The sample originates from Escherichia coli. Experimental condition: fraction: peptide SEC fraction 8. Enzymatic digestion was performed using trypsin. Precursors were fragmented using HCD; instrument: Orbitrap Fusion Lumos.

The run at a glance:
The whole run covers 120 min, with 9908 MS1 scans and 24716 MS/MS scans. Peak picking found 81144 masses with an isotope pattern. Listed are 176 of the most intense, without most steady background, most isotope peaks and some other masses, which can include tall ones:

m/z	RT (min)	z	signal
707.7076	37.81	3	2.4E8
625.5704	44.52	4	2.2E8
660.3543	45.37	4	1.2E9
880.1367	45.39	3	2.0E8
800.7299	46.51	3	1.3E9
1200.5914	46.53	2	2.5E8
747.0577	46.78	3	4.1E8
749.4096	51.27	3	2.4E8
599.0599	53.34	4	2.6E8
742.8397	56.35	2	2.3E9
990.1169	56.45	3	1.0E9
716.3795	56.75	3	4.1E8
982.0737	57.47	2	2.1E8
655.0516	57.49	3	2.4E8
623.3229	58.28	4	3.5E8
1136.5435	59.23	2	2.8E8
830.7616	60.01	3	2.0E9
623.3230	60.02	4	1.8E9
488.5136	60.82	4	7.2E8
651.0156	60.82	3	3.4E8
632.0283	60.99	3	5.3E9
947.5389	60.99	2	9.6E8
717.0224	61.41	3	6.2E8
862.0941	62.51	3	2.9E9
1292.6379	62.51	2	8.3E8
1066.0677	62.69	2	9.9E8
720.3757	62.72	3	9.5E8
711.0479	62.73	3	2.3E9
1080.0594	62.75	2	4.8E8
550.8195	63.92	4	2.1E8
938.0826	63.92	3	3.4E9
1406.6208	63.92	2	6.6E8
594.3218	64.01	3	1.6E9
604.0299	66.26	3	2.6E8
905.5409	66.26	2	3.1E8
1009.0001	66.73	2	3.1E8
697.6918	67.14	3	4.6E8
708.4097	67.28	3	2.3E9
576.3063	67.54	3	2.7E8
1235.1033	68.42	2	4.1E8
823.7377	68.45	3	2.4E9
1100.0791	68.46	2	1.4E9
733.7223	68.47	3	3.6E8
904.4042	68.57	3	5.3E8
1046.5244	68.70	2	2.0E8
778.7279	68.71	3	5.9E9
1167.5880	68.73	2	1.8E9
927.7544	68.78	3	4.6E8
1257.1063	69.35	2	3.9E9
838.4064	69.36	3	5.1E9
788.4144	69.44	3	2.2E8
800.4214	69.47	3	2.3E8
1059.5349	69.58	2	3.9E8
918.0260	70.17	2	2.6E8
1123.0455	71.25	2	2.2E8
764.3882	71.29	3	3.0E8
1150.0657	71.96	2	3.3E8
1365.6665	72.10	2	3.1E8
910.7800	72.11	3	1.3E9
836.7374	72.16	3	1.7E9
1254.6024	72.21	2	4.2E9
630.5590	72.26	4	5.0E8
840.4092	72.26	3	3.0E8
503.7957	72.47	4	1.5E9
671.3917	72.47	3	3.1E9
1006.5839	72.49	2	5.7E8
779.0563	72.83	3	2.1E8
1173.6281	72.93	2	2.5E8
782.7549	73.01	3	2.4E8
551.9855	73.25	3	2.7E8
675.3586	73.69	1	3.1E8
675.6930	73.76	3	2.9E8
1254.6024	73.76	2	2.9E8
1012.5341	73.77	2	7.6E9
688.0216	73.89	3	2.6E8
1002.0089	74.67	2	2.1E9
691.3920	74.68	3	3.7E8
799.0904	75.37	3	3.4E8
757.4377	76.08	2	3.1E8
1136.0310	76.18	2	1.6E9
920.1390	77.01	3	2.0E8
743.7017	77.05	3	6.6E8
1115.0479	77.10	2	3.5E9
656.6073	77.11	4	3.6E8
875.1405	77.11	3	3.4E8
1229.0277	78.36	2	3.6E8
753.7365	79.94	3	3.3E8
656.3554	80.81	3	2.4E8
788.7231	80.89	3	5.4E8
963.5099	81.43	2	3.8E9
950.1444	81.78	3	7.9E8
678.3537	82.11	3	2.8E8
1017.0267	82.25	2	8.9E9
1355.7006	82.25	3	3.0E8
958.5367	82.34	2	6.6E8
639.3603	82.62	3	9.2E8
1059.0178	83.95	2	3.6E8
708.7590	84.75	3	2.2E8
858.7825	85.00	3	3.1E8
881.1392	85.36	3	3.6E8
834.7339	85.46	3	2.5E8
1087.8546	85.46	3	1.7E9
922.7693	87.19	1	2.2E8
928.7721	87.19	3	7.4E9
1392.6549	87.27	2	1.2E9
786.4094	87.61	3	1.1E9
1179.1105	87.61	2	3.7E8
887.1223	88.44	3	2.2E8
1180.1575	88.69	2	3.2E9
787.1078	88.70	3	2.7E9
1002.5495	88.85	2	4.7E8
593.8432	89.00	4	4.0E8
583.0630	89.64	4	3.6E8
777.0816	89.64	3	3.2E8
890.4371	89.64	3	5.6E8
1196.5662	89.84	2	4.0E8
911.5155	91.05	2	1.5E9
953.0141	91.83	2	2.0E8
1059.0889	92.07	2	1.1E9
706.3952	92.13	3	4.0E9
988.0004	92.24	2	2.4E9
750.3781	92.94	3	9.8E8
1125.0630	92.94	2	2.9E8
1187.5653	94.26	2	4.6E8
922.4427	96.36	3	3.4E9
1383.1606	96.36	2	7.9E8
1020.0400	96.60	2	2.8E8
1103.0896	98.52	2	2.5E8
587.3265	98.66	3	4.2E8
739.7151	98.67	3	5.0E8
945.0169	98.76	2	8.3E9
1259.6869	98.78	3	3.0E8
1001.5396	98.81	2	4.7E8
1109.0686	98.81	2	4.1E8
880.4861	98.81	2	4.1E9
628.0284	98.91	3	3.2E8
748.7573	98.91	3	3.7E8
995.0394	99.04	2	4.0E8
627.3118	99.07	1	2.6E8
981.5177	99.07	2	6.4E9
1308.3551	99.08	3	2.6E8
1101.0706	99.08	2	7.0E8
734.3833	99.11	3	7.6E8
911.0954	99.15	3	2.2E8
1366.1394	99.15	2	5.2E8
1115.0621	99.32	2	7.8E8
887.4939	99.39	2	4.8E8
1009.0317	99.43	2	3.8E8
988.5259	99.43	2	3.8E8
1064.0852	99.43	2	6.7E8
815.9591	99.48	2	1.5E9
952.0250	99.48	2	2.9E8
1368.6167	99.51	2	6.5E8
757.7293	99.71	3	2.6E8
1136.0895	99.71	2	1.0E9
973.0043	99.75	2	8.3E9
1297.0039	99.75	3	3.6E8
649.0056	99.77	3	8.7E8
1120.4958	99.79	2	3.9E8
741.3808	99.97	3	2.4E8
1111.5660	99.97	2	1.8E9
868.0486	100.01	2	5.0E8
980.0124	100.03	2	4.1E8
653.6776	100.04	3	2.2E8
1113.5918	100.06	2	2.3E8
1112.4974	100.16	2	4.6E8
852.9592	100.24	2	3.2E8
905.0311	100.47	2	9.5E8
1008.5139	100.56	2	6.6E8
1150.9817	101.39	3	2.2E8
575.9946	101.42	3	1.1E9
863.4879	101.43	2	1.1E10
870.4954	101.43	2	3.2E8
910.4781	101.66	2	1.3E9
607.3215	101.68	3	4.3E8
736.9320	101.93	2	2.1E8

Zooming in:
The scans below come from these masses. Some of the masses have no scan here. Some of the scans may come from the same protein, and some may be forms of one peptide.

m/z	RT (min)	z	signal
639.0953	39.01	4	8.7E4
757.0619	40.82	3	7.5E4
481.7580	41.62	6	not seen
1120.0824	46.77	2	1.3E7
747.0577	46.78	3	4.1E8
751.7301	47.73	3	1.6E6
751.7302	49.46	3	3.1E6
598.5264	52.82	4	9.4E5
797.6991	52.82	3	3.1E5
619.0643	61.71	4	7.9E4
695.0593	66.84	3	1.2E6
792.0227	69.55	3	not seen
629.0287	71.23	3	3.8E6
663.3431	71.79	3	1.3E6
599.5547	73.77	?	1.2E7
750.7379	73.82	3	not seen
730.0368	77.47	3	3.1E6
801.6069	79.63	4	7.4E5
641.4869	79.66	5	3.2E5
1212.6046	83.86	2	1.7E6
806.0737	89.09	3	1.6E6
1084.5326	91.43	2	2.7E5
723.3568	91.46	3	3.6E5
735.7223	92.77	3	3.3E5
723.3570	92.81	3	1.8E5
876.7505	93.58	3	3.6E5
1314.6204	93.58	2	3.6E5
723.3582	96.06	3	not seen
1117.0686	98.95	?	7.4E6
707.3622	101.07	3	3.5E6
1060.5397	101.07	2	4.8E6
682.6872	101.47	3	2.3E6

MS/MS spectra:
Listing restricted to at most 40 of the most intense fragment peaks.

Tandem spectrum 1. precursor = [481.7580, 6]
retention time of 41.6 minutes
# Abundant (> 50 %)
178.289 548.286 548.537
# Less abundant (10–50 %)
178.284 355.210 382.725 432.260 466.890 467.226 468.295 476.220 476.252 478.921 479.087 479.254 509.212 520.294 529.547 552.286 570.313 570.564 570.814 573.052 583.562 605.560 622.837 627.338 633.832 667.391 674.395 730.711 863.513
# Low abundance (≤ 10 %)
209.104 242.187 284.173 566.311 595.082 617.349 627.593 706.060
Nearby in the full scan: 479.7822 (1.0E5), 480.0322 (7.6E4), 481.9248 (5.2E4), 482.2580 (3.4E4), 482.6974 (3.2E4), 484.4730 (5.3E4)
Peptide candidates:
1) HGGQEVYHIHMHLLGGRPLGPMLAHK (confidence 90%)
Protein: Purine nucleoside phosphoramidase (hinT, P0ACE8)
Ion assignments: 284.173 y2; 355.210 y3; 468.295 y4; 617.349 y12²⁺; 509.212 b5; 476.220 b12³⁺; 730.711 b20³⁺; 478.921 precursor-NH3⁶⁺; 479.087 precursor-NH3⁶⁺ isotope; 479.254 precursor-NH3⁶⁺ 2nd isotope

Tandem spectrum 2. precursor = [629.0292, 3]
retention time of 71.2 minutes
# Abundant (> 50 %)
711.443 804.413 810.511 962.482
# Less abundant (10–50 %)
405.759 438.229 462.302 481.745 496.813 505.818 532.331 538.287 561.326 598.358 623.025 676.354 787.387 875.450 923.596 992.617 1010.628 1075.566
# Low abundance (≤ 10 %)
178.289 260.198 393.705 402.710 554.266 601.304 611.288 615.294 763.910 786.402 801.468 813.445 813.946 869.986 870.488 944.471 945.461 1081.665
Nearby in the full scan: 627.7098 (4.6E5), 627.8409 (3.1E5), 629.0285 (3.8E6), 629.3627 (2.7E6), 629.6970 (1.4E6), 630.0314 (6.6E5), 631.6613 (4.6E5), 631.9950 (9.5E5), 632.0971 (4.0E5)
Peptide candidates:
1) KGLLADIVLSAQDSDVIK (confidence 99%)
Protein: HTH-type transcriptional regulator cbl (cbl, Q47083)
Ion assignments: 260.198 y2; 561.326 y5; 676.354 y6; 804.413 y7; 402.710 y7²⁺; 875.450 y8; 438.229 y8²⁺; 962.482 y9; 481.745 y9²⁺; 1075.566 y10; 538.287 y10²⁺; 598.358 b6; 711.443 b7; 810.511 b8; 405.759 b8²⁺; 923.596 b9; 462.302 b9²⁺; 1010.628 b10; 505.818 b10²⁺; 1081.665 b11; 763.910 b15²⁺; 813.445 b16²⁺; 869.986 b17²⁺; 786.402 y7-H2O; 787.387 y7-NH3; 393.705 y7-H2O²⁺; 944.471 y9-H2O; 945.461 y9-NH3; 992.617 b10-H2O; 496.813 b10-H2O²⁺; 532.331 b11-H2O²⁺; 623.025 precursor-H2O³⁺; 813.946 b16²⁺ isotope; 870.488 b17²⁺ isotope

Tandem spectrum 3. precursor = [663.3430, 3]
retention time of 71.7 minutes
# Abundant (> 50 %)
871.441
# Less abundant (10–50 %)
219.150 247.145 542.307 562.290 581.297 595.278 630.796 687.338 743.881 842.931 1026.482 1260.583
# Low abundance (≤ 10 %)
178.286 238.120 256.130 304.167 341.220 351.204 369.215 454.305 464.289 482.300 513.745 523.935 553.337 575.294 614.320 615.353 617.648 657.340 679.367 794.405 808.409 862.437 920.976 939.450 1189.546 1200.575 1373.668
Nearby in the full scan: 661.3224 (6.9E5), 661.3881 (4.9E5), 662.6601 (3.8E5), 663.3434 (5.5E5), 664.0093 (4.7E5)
Peptide candidates:
1) FVGPTLIAYSMEHPGAAAR (confidence 99%)
Protein: Large ribosomal subunit protein uL10 (rplJ, P0A7J5)
Ion assignments: 542.307 y6; 679.367 y7; 808.409 y8; 939.450 y9; 1026.482 y10; 513.745 y10²⁺; 1189.546 y11; 595.278 y11²⁺; 1260.583 y12; 630.796 y12²⁺; 1373.668 y13; 687.338 y13²⁺; 743.881 y14²⁺; 794.405 y15²⁺; 842.931 y16²⁺; 562.290 y16³⁺; 871.441 y17²⁺; 581.297 y17³⁺; 920.976 y18²⁺; 614.320 y18³⁺; 247.145 b2; 304.167 b3; 615.353 b6; 862.437 y17-H2O²⁺; 219.150 a2; 657.340 precursor-H2O³⁺; 238.120 internal GPT-H2O; 256.130 internal GPT; 369.215 internal GPTL

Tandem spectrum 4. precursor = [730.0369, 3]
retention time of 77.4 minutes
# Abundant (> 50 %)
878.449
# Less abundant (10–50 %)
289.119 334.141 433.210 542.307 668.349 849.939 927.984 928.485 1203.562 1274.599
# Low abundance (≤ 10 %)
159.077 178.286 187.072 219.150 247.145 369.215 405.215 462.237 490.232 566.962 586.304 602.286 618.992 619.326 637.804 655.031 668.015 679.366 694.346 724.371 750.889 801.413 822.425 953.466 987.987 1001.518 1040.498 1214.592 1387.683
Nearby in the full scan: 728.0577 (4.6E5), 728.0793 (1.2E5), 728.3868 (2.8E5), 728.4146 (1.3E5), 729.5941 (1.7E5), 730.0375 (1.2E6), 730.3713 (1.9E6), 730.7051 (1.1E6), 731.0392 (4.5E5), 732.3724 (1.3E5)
Peptide candidates:
1) DAFVGPTLIAYSME[Methyl]HPGAAAR (confidence 90%)
Protein: Large ribosomal subunit protein uL10 (rplJ, P0A7J5)
Ion assignments: 542.307 y6; 679.366 y7; 822.425 y8; 953.466 y9; 1040.498 y10; 1203.562 y11; 602.286 y11²⁺; 1274.599 y12; 637.804 y12²⁺; 1387.683 y13; 694.346 y13²⁺; 750.889 y14²⁺; 849.939 y16²⁺; 878.449 y17²⁺; 927.984 y18²⁺; 618.992 y18³⁺; 1001.518 y19²⁺; 668.015 y19³⁺; 187.072 b2; 334.141 b3; 433.210 b4; 490.232 b5; 801.413 b8; 159.077 a2; 405.215 a4; 462.237 a5; 219.150 internal FV-CO; 247.145 internal FV; 369.215 internal GPTL; 619.326 y18³⁺ isotope; 668.349 y19³⁺ isotope; 928.485 y18²⁺ isotope

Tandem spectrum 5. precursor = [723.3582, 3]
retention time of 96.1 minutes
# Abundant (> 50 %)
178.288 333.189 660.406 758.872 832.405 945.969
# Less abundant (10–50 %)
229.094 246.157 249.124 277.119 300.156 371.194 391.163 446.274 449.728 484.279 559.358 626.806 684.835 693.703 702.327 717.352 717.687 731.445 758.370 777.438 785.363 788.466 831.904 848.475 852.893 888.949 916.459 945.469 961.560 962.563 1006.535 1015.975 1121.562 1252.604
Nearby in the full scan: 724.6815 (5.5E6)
Peptide candidates:
1) NNAGM[Oxidation]VVTLMDW[Dioxidation]GATLLSAR (confidence 90%)
Protein: Aldose 1-epimerase (galM, P0A9C3)
Ion assignments: 246.157 y2; 333.189 y3; 446.274 y4; 559.358 y5; 660.406 y6; 731.445 y7; 788.466 y8; 1006.535 y9; 1121.562 y10; 1252.604 y11; 626.806 y11²⁺; 229.094 b2; 702.327 b7; 916.459 b9; 785.363 b8-H2O; 717.352 precursor-H2O³⁺; 717.687 precursor-NH3³⁺

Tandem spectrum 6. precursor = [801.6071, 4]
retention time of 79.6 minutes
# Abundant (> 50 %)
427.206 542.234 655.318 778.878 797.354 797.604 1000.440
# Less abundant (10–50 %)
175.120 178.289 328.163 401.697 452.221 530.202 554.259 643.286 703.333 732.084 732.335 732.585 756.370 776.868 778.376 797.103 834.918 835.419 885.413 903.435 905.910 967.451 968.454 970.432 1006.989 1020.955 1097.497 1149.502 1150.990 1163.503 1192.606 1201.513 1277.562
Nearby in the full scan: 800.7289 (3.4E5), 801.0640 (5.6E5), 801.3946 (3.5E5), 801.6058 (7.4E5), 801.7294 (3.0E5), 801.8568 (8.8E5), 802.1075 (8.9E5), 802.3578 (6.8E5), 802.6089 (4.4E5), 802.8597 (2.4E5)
Peptide candidates:
1) YDNHLLEDYTEEEFKQMDTFIDHDR (confidence 99%)
Protein: Ribonucleoside-diphosphate reductase 1 subunit alpha (nrdA, P00452)
Ion assignments: 175.120 y1; 427.206 y3; 542.234 y4; 655.318 y5; 328.163 y5²⁺; 401.697 y6²⁺; 903.435 y7; 452.221 y7²⁺; 1149.502 y9; 1277.562 y10; 703.333 y11²⁺; 776.868 y12²⁺; 905.910 y14²⁺; 970.432 y15²⁺; 1020.955 y16²⁺; 732.084 y23⁴⁺; 530.202 b4; 643.286 b5; 756.370 b6; 885.413 b7; 1000.440 b8; 1163.503 b9; 1150.990 b18²⁺; 1201.513 b19²⁺; 797.103 precursor-H2O⁴⁺; 797.354 precursor-NH3⁴⁺; 732.335 y23⁴⁺ isotope; 732.585 y23⁴⁺ 2nd isotope; 797.604 precursor-NH3⁴⁺ isotope

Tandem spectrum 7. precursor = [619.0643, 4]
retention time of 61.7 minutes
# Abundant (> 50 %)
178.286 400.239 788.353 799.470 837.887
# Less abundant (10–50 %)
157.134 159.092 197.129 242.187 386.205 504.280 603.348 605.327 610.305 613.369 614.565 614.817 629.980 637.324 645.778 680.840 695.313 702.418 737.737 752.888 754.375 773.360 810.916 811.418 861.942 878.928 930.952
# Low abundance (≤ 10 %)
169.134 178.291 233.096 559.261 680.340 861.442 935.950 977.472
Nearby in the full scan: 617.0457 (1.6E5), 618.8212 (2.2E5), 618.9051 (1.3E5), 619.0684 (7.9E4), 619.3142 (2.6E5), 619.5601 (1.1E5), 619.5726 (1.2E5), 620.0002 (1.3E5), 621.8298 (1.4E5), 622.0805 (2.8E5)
Peptide candidates:
1) GKAEPGDKTMC[Carbamidomethyl]DVWVPVVESLR (confidence 90%)
Protein: PEP-dependent dihydroxyacetone kinase, ADP-binding subunit DhaL (dhaL, P76014)
Ion assignments: 504.280 y4; 603.348 y5; 702.418 y6; 799.470 y7; 400.239 y7²⁺; 386.205 b4; 645.778 b12²⁺; 695.313 b13²⁺; 788.353 b14²⁺; 837.887 b15²⁺; 935.950 b17²⁺; 614.565 precursor-H2O⁴⁺; 169.134 internal VP-CO; 197.129 internal VP; 233.096 internal TM; 159.092 imm(W); 614.817 precursor-H2O⁴⁺ isotope

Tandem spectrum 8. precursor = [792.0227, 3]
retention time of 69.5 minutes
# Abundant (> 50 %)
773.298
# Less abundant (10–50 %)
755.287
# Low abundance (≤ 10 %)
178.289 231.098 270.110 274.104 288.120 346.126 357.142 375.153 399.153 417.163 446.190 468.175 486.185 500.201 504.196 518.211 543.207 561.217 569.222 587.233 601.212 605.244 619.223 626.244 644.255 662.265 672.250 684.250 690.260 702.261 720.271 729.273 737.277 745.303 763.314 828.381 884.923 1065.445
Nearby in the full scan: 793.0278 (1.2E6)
Peptide candidates:
1) [Gln->pyro-Glu]-QMDTFIDHDRDMTFSYAAVK (confidence 60%)
Protein: Ribonucleoside-diphosphate reductase 1 subunit alpha (nrdA, P00452), if the peptide is right
Ion assignments: 828.381 y14²⁺; 884.923 y15²⁺

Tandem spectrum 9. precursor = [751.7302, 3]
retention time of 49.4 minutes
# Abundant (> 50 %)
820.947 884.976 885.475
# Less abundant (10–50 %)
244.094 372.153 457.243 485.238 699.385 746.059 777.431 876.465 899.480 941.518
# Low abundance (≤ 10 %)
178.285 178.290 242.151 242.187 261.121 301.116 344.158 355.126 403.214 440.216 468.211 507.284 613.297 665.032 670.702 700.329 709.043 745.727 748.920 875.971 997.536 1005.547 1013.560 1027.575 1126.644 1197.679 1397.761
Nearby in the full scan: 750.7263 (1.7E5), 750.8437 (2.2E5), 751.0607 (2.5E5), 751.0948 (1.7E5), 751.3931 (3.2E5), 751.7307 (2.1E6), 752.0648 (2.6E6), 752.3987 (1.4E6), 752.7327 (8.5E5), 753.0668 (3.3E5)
Peptide candidates: none found

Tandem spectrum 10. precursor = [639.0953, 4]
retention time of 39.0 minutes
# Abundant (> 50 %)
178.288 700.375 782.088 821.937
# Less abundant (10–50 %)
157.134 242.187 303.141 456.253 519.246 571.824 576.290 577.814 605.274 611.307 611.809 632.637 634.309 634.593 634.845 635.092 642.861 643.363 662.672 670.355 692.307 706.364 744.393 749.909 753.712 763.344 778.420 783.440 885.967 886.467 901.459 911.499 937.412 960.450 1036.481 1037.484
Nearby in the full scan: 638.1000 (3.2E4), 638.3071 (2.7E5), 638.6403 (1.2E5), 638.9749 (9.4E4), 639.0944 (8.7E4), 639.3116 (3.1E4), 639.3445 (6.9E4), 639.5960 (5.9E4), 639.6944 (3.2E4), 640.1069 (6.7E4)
Peptide candidates:
1) GLKAGDQIQSGVDAAIKPGNTLPM[Oxidation]R (confidence 90%)
Protein: Large ribosomal subunit protein uL2 (rplB, P60424)
Ion assignments: 901.459 y8; 571.824 y10²⁺; 642.861 y12²⁺; 700.375 y13²⁺; 749.909 y14²⁺; 778.420 y15²⁺; 821.937 y16²⁺; 885.967 y17²⁺; 670.355 b7; 783.440 b8; 911.499 b9; 456.253 b9²⁺; 577.814 b12²⁺; 706.364 b15²⁺; 634.593 precursor-H2O⁴⁺; 634.845 precursor-H2O⁴⁺ isotope; 635.092 precursor-H2O⁴⁺ 2nd isotope; 643.363 y12²⁺ isotope; 886.467 y17²⁺ isotope

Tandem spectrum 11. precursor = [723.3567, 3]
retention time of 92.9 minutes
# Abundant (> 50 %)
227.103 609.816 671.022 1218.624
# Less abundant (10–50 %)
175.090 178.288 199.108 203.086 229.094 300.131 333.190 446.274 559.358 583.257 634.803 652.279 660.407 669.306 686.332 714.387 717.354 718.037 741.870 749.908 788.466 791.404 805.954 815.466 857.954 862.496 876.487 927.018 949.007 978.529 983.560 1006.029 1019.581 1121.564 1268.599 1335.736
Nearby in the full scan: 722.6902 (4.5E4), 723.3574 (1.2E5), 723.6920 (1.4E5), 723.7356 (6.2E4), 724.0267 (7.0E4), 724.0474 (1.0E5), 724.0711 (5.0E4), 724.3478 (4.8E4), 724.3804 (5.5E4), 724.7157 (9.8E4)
The same precursor as scan 5, but 3 min earlier. A modification may sit on another residue here, which would move the fragments between the two sites. The peaks in common include that scan's b2, y3, y4, y5, y6, y8 and y10.
Peptide candidates:
1) NNAGMVVTLM[Oxidation]DW[Dioxidation]GATLLSAR (confidence 90%)
Protein: Aldose 1-epimerase (galM, P0A9C3)
Ion assignments: 333.190 y3; 446.274 y4; 559.358 y5; 660.407 y6; 788.466 y8; 1121.564 y10; 1268.599 y11; 634.803 y11²⁺; 741.870 y13²⁺; 791.404 y14²⁺; 229.094 b2; 300.131 b3; 686.332 b7; 669.306 b7-NH3; 717.354 precursor-H2O³⁺

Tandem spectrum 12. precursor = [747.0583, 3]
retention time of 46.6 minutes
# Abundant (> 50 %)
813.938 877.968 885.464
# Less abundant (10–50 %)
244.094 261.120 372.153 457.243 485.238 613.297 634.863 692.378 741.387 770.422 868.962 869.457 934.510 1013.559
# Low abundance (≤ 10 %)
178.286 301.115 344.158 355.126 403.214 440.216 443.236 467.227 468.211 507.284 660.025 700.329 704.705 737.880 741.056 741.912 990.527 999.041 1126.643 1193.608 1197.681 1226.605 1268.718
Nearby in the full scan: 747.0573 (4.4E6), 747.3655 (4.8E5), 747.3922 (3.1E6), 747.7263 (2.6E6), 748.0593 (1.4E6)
Peptide candidates:
1) AGDQIQSGVDAAIKPGNTLPMR (confidence 99%)
Protein: Large ribosomal subunit protein uL2 (rplB, P60424)
Ion assignments: 403.214 y3; 885.464 y8; 443.236 y8²⁺; 1013.559 y9; 507.284 y9²⁺; 1126.643 y10; 1197.681 y11; 1268.718 y12; 634.863 y12²⁺; 692.378 y13²⁺; 741.912 y14²⁺; 770.422 y15²⁺; 813.938 y16²⁺; 877.968 y17²⁺; 934.510 y18²⁺; 244.094 b3; 372.153 b4; 485.238 b5; 613.297 b6; 700.329 b7; 1226.605 b13; 868.962 y17-H2O²⁺; 869.457 y17-NH3²⁺; 355.126 b4-NH3; 467.227 b5-H2O; 468.211 b5-NH3; 344.158 a4; 457.243 a5; 741.056 precursor-H2O³⁺; 741.387 precursor-NH3³⁺; 301.115 internal GDQ

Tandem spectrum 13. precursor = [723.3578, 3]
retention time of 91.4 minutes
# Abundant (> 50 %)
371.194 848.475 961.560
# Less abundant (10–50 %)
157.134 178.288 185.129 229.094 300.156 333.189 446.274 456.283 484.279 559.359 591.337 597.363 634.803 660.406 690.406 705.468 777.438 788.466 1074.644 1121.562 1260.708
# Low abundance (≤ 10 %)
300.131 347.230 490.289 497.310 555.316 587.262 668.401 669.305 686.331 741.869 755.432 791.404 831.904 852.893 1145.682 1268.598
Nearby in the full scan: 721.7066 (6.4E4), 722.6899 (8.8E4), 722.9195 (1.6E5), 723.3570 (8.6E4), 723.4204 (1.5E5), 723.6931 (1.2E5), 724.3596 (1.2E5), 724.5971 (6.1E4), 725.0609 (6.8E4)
Same precursor as scan 5, but 5 min earlier. A modification may sit on another residue here, which would move the fragments between the two sites. Shared peaks include that scan's b2, y3, y4, y5, y6, y8 and y10.
Peptide candidates:
1) NNAGMVVTLM[Oxidation]DW[Dioxidation]GATLLSAR (confidence 90%)
Protein: Aldose 1-epimerase (galM, P0A9C3)
Ion assignments: 333.189 y3; 446.274 y4; 559.359 y5; 660.406 y6; 788.466 y8; 1121.562 y10; 1268.598 y11; 634.803 y11²⁺; 741.869 y13²⁺; 791.404 y14²⁺; 229.094 b2; 300.131 b3; 587.262 b6; 686.331 b7; 669.305 b7-NH3

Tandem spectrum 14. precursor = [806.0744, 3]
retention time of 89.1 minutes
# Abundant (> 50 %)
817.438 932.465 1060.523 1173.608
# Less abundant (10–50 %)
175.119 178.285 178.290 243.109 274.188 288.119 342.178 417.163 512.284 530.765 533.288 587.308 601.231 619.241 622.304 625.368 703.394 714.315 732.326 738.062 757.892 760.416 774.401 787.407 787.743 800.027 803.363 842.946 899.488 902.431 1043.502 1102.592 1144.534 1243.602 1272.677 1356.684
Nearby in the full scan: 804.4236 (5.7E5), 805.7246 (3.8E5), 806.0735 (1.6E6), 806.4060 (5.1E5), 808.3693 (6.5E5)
Peptide candidates:
1) SAEEMALAVNQVIQDGGGLC[Carbamidomethyl]VVR (confidence 99%)
Protein: Adenine deaminase (ade, Q7A9L5)
Ion assignments: 175.119 y1; 274.188 y2; 533.288 y4; 703.394 y6; 760.416 y7; 817.438 y8; 932.465 y9; 1060.523 y10; 530.765 y10²⁺; 1173.608 y11; 587.308 y11²⁺; 1272.677 y12; 757.892 y14²⁺; 842.946 y16²⁺; 899.488 y17²⁺; 288.119 b3; 417.163 b4; 619.241 b6; 732.326 b7; 803.363 b8; 902.431 b9; 1144.534 b11; 1243.602 b12; 1356.684 b13; 1043.502 y10-NH3; 601.231 b6-H2O; 714.315 b7-H2O; 243.109 internal NQ; 342.178 internal VNQ

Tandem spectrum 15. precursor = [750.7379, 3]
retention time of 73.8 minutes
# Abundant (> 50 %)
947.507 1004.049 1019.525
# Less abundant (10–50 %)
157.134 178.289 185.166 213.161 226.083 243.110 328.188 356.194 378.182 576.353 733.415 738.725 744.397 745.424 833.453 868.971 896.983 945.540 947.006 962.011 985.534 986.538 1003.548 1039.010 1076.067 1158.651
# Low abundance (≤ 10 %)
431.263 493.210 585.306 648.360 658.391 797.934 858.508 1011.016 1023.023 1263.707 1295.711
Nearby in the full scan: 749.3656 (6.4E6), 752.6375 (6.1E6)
Peptide candidates:
1) VLDWAAEGLHNVSISQVE[Methyl]LR (confidence 85%)
Protein: Ribonucleoside-diphosphate reductase 1 subunit alpha (nrdA, P00452)
Ion assignments: 431.263 y3; 658.391 y5; 745.424 y6; 858.508 y7; 945.540 y8; 1158.651 y10; 1295.711 y11; 648.360 y11²⁺; 733.415 y13²⁺; 797.934 y14²⁺; 833.453 y15²⁺; 868.971 y16²⁺; 962.011 y17²⁺; 1019.525 y18²⁺; 1076.067 y19²⁺; 213.161 b2; 328.188 b3; 585.306 b5; 1011.016 y18-NH3²⁺; 185.166 a2

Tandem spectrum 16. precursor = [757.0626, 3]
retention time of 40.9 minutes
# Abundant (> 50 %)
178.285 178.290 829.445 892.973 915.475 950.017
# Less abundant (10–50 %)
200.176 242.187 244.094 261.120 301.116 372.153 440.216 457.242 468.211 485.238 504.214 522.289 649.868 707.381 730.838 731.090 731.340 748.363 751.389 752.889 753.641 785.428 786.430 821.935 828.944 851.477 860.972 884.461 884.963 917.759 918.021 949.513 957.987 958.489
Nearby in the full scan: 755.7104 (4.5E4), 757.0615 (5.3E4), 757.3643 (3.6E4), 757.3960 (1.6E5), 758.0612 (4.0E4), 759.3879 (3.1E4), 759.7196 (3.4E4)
Peptide candidates:
1) AGDQIQSGVDAAIKPGNTLPM[Oxidation]R[Methyl] (confidence 30%)
2) AGDQIQSGVDAAIKP[Oxidation]GNTLPMR[Methyl] (confidence 5%)
Too few site-determining ions to place the modification firmly.
Protein: Large ribosomal subunit protein uL2 (rplB, P60424), if the peptide is right
Ion assignments for the first candidate: 915.475 y8; 522.289 y9²⁺; 649.868 y12²⁺; 707.381 y13²⁺; 785.428 y15²⁺; 828.944 y16²⁺; 892.973 y17²⁺; 949.513 y18²⁺; 244.094 b3; 372.153 b4; 485.238 b5; 851.477 y8-CH4SO; 860.972 y17-CH4SO²⁺; 884.461 y17-NH3²⁺; 468.211 b5-NH3; 457.242 a5; 751.389 precursor-NH3³⁺; 242.187 internal IK; 301.116 internal GDQ; 829.445 y16²⁺ isotope; 884.963 y17-NH3²⁺ isotope; 950.017 y18²⁺ isotope

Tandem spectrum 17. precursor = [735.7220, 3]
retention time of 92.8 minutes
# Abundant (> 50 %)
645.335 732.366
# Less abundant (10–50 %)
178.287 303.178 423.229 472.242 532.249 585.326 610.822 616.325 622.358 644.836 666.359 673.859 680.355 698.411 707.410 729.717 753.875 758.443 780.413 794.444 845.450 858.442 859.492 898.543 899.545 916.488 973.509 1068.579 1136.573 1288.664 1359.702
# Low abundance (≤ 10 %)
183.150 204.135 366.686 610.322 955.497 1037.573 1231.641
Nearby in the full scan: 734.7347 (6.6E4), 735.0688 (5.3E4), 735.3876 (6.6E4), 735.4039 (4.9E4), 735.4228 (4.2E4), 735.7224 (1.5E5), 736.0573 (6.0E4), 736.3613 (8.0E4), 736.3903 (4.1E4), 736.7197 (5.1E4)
Peptide candidates:
1) IGSDVLLC[Carbamidomethyl]PLYGALSLNDQR via the M+1 peak (confidence 99%)
Protein: ATP-dependent RNA helicase HrpB (hrpB, P37024)
Ion assignments: 303.178 y2; 532.249 y4; 645.335 y5; 732.366 y6; 366.686 y6²⁺; 845.450 y7; 423.229 y7²⁺; 916.488 y8; 973.509 y9; 1136.573 y10; 673.859 y12²⁺; 753.875 y13²⁺; 472.242 b5; 585.326 b6; 698.411 b7; 858.442 b8; 955.497 b9; 1068.579 b10; 1231.641 b11; 1288.664 b12; 1359.702 b13; 616.325 y11-H2O²⁺; 729.717 precursor-NH3³⁺

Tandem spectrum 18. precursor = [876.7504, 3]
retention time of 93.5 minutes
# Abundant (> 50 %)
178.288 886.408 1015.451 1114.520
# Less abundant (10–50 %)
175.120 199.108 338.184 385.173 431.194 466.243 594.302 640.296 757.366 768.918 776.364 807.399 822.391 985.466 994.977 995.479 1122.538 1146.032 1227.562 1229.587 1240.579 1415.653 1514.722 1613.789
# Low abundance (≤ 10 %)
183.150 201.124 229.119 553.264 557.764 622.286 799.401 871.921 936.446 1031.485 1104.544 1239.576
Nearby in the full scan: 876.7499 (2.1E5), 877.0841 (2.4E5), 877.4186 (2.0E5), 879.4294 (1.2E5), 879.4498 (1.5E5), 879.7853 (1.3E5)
Peptide candidates:
1) GEPTPASPFTPFADVVEEYQQYR (confidence 99%)
Protein: Enterobactin synthase component F (entF, P11454)
Ion assignments: 175.120 y1; 338.184 y2; 466.243 y3; 594.302 y4; 757.366 y5; 886.408 y6; 1015.451 y7; 1114.520 y8; 557.764 y8²⁺; 822.391 y13²⁺; 994.977 y16²⁺; 1122.538 y19²⁺; 385.173 b4; 553.264 b6; 640.296 b7; 985.466 b10; 1229.587 b12; 1415.653 b14; 1514.722 b15; 1613.789 b16; 622.286 b7-H2O; 199.108 internal PT; 201.124 internal VE-CO; 229.119 internal VE; 431.194 internal PFAD; 995.479 y16²⁺ isotope

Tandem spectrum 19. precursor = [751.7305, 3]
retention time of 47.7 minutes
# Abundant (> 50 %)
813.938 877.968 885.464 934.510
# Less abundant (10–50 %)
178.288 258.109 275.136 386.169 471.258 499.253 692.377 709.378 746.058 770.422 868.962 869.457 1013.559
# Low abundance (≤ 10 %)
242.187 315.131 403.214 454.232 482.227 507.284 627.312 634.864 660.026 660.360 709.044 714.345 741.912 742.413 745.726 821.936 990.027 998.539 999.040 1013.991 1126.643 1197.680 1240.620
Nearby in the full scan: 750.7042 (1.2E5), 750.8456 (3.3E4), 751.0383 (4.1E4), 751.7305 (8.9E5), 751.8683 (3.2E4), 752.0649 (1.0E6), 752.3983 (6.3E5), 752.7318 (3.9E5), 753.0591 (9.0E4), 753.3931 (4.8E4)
Peptide candidates: unidentified

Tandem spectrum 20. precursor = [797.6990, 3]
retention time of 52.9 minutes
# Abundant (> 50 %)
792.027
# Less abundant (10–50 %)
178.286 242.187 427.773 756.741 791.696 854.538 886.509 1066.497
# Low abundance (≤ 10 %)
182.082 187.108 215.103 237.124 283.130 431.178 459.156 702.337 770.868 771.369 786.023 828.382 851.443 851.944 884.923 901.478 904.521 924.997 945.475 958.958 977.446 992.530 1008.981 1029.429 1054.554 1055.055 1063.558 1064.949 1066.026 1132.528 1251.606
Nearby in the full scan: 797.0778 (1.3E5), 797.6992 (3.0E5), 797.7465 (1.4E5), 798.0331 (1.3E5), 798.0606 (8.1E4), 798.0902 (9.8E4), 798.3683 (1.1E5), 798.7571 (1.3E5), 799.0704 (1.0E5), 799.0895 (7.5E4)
Peptide candidates:
1) QMDTFIDHDRDMTFSYAAVK (confidence 90%)
Protein: Ribonucleoside-diphosphate reductase 1 subunit alpha (nrdA, P00452)
Ion assignments: 1132.528 y10; 702.337 y12²⁺; 770.868 y13²⁺; 828.382 y14²⁺; 884.923 y15²⁺; 1008.981 y17²⁺; 1066.497 y18²⁺; 459.156 b4-NH3; 1029.429 b17-NH3²⁺; 1064.949 b18-NH3²⁺; 791.696 precursor-H2O³⁺; 792.027 precursor-NH3³⁺; 771.369 y13²⁺ isotope

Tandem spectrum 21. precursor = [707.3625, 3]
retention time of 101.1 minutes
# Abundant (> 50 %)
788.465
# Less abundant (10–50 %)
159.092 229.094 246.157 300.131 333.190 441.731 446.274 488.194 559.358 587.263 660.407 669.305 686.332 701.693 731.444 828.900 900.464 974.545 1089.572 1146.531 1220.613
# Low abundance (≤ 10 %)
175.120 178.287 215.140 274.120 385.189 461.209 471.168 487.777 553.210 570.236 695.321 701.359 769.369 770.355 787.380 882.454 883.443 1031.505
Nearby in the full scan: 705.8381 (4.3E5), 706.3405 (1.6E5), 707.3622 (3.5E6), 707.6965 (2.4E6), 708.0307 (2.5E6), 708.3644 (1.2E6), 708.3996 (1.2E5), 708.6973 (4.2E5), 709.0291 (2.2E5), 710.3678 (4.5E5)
Compared with scan 11, the neutral mass is about 47.98 Da lighter. Recurring here: that scan's b2, b3, b7, y3, y4, y5, y6 and y8. Moved by the same mass: scan 11's y11 to 1220.613.
Peptide candidates:
1) NNAGMVVTLMDWGATLLSAR (confidence 99%)
Protein: Aldose 1-epimerase (galM, P0A9C3)
Ion assignments: 175.120 y1; 246.157 y2; 333.190 y3; 446.274 y4; 559.358 y5; 660.407 y6; 731.444 y7; 788.465 y8; 974.545 y9; 487.777 y9²⁺; 1089.572 y10; 1220.613 y11; 229.094 b2; 300.131 b3; 488.194 b5; 587.263 b6; 686.332 b7; 787.380 b8; 900.464 b9; 1031.505 b10; 1146.531 b11; 471.168 b5-NH3; 570.236 b6-NH3; 669.305 b7-NH3; 769.369 b8-H2O; 770.355 b8-NH3; 883.443 b9-NH3; 701.359 precursor-H2O³⁺; 701.693 precursor-NH3³⁺; 215.140 internal TL; 461.209 internal TLMD; 159.092 imm(W)

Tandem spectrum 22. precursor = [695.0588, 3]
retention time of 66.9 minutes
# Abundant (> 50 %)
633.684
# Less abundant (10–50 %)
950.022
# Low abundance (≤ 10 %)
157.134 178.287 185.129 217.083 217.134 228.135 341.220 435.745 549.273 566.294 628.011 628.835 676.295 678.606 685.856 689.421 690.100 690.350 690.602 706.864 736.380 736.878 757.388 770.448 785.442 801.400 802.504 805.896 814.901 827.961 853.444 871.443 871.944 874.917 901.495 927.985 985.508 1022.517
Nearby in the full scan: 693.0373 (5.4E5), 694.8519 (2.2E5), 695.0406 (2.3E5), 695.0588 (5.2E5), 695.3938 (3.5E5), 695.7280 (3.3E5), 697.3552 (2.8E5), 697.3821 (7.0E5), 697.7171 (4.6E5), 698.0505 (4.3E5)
Peptide candidates:
1) ALPFDLREPNQLTIQSIK (confidence 90%)
Protein: Antitoxin DinJ (dinJ, Q47150)
Ion assignments: 689.421 y6; 802.504 y7; 770.448 y13²⁺; 827.961 y14²⁺; 901.495 y15²⁺; 950.022 y16²⁺; 633.684 y16³⁺; 185.129 b2; 157.134 a2

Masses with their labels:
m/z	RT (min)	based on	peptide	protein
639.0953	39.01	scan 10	GLKAGDQIQSGVDAAIKPGNTLPM[Oxidation]R	rplB
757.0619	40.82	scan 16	AGDQIQSGVDAAIKPGNTLPM[Oxidation]R[Methyl] (only a guess)	rplB, if the peptide is right
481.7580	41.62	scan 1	HGGQEVYHIHMHLLGGRPLGPMLAHK	hinT
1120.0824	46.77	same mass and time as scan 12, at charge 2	AGDQIQSGVDAAIKPGNTLPMR	rplB
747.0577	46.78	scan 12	AGDQIQSGVDAAIKPGNTLPMR	rplB
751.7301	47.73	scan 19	unassigned	-
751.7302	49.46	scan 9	unassigned	-
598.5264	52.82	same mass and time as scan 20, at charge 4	QMDTFIDHDRDMTFSYAAVK	nrdA
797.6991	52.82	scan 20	QMDTFIDHDRDMTFSYAAVK	nrdA
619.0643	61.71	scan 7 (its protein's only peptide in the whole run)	GKAEPGDKTMC[Carbamidomethyl]DVWVPVVESLR	dhaL (rests on one peptide)
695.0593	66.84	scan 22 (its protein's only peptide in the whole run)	ALPFDLREPNQLTIQSIK	dinJ (rests on one peptide)
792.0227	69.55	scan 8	[Gln->pyro-Glu]-QMDTFIDHDRDMTFSYAAVK (uncertain)	nrdA, if the peptide is right
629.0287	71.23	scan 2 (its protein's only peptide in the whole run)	KGLLADIVLSAQDSDVIK	cbl (rests on one peptide)
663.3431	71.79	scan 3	FVGPTLIAYSMEHPGAAAR	rplJ
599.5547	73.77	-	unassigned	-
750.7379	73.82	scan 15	VLDWAAEGLHNVSISQVE[Methyl]LR	nrdA
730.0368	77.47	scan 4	DAFVGPTLIAYSME[Methyl]HPGAAAR	rplJ
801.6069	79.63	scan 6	YDNHLLEDYTEEEFKQMDTFIDHDR	nrdA
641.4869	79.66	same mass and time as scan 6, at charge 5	YDNHLLEDYTEEEFKQMDTFIDHDR	nrdA
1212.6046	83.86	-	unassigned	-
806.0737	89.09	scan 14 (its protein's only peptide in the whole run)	SAEEMALAVNQVIQDGGGLC[Carbamidomethyl]VVR	ade (rests on one peptide)
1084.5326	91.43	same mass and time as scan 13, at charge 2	NNAGMVVTLM[Oxidation]DW[Dioxidation]GATLLSAR	galM
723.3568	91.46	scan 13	NNAGMVVTLM[Oxidation]DW[Dioxidation]GATLLSAR	galM
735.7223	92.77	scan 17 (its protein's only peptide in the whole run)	IGSDVLLC[Carbamidomethyl]PLYGALSLNDQR via the M+1 peak	hrpB (rests on one peptide)
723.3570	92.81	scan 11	NNAGMVVTLM[Oxidation]DW[Dioxidation]GATLLSAR	galM
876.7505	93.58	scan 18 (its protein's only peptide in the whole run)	GEPTPASPFTPFADVVEEYQQYR	entF (rests on one peptide)
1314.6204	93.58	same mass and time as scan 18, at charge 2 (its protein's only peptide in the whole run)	GEPTPASPFTPFADVVEEYQQYR	entF (rests on one peptide)
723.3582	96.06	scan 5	NNAGM[Oxidation]VVTLMDW[Dioxidation]GATLLSAR	galM
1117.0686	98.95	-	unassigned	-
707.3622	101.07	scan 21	NNAGMVVTLMDWGATLLSAR	galM
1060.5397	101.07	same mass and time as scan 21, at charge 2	NNAGMVVTLMDWGATLLSAR	galM
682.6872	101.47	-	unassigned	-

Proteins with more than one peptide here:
- Scans 3 and 4: 2 peptides of Large ribosomal subunit protein uL10 (rplJ, P0A7J5). These scans cover residues 74-94 of its 165 residues.
- Scans 6, 15 and 20: 3 peptides of Ribonucleoside-diphosphate reductase 1 subunit alpha (nrdA, P00452). These scans cover residues 25-44 and 115-149 of its 761 residues. Scan 8 may belong here too.
- Scans 10 and 12: 2 peptides of Large ribosomal subunit protein uL2 (rplB, P60424). These scans cover residues 109-133 of its 273 residues. Scan 16 may belong here too.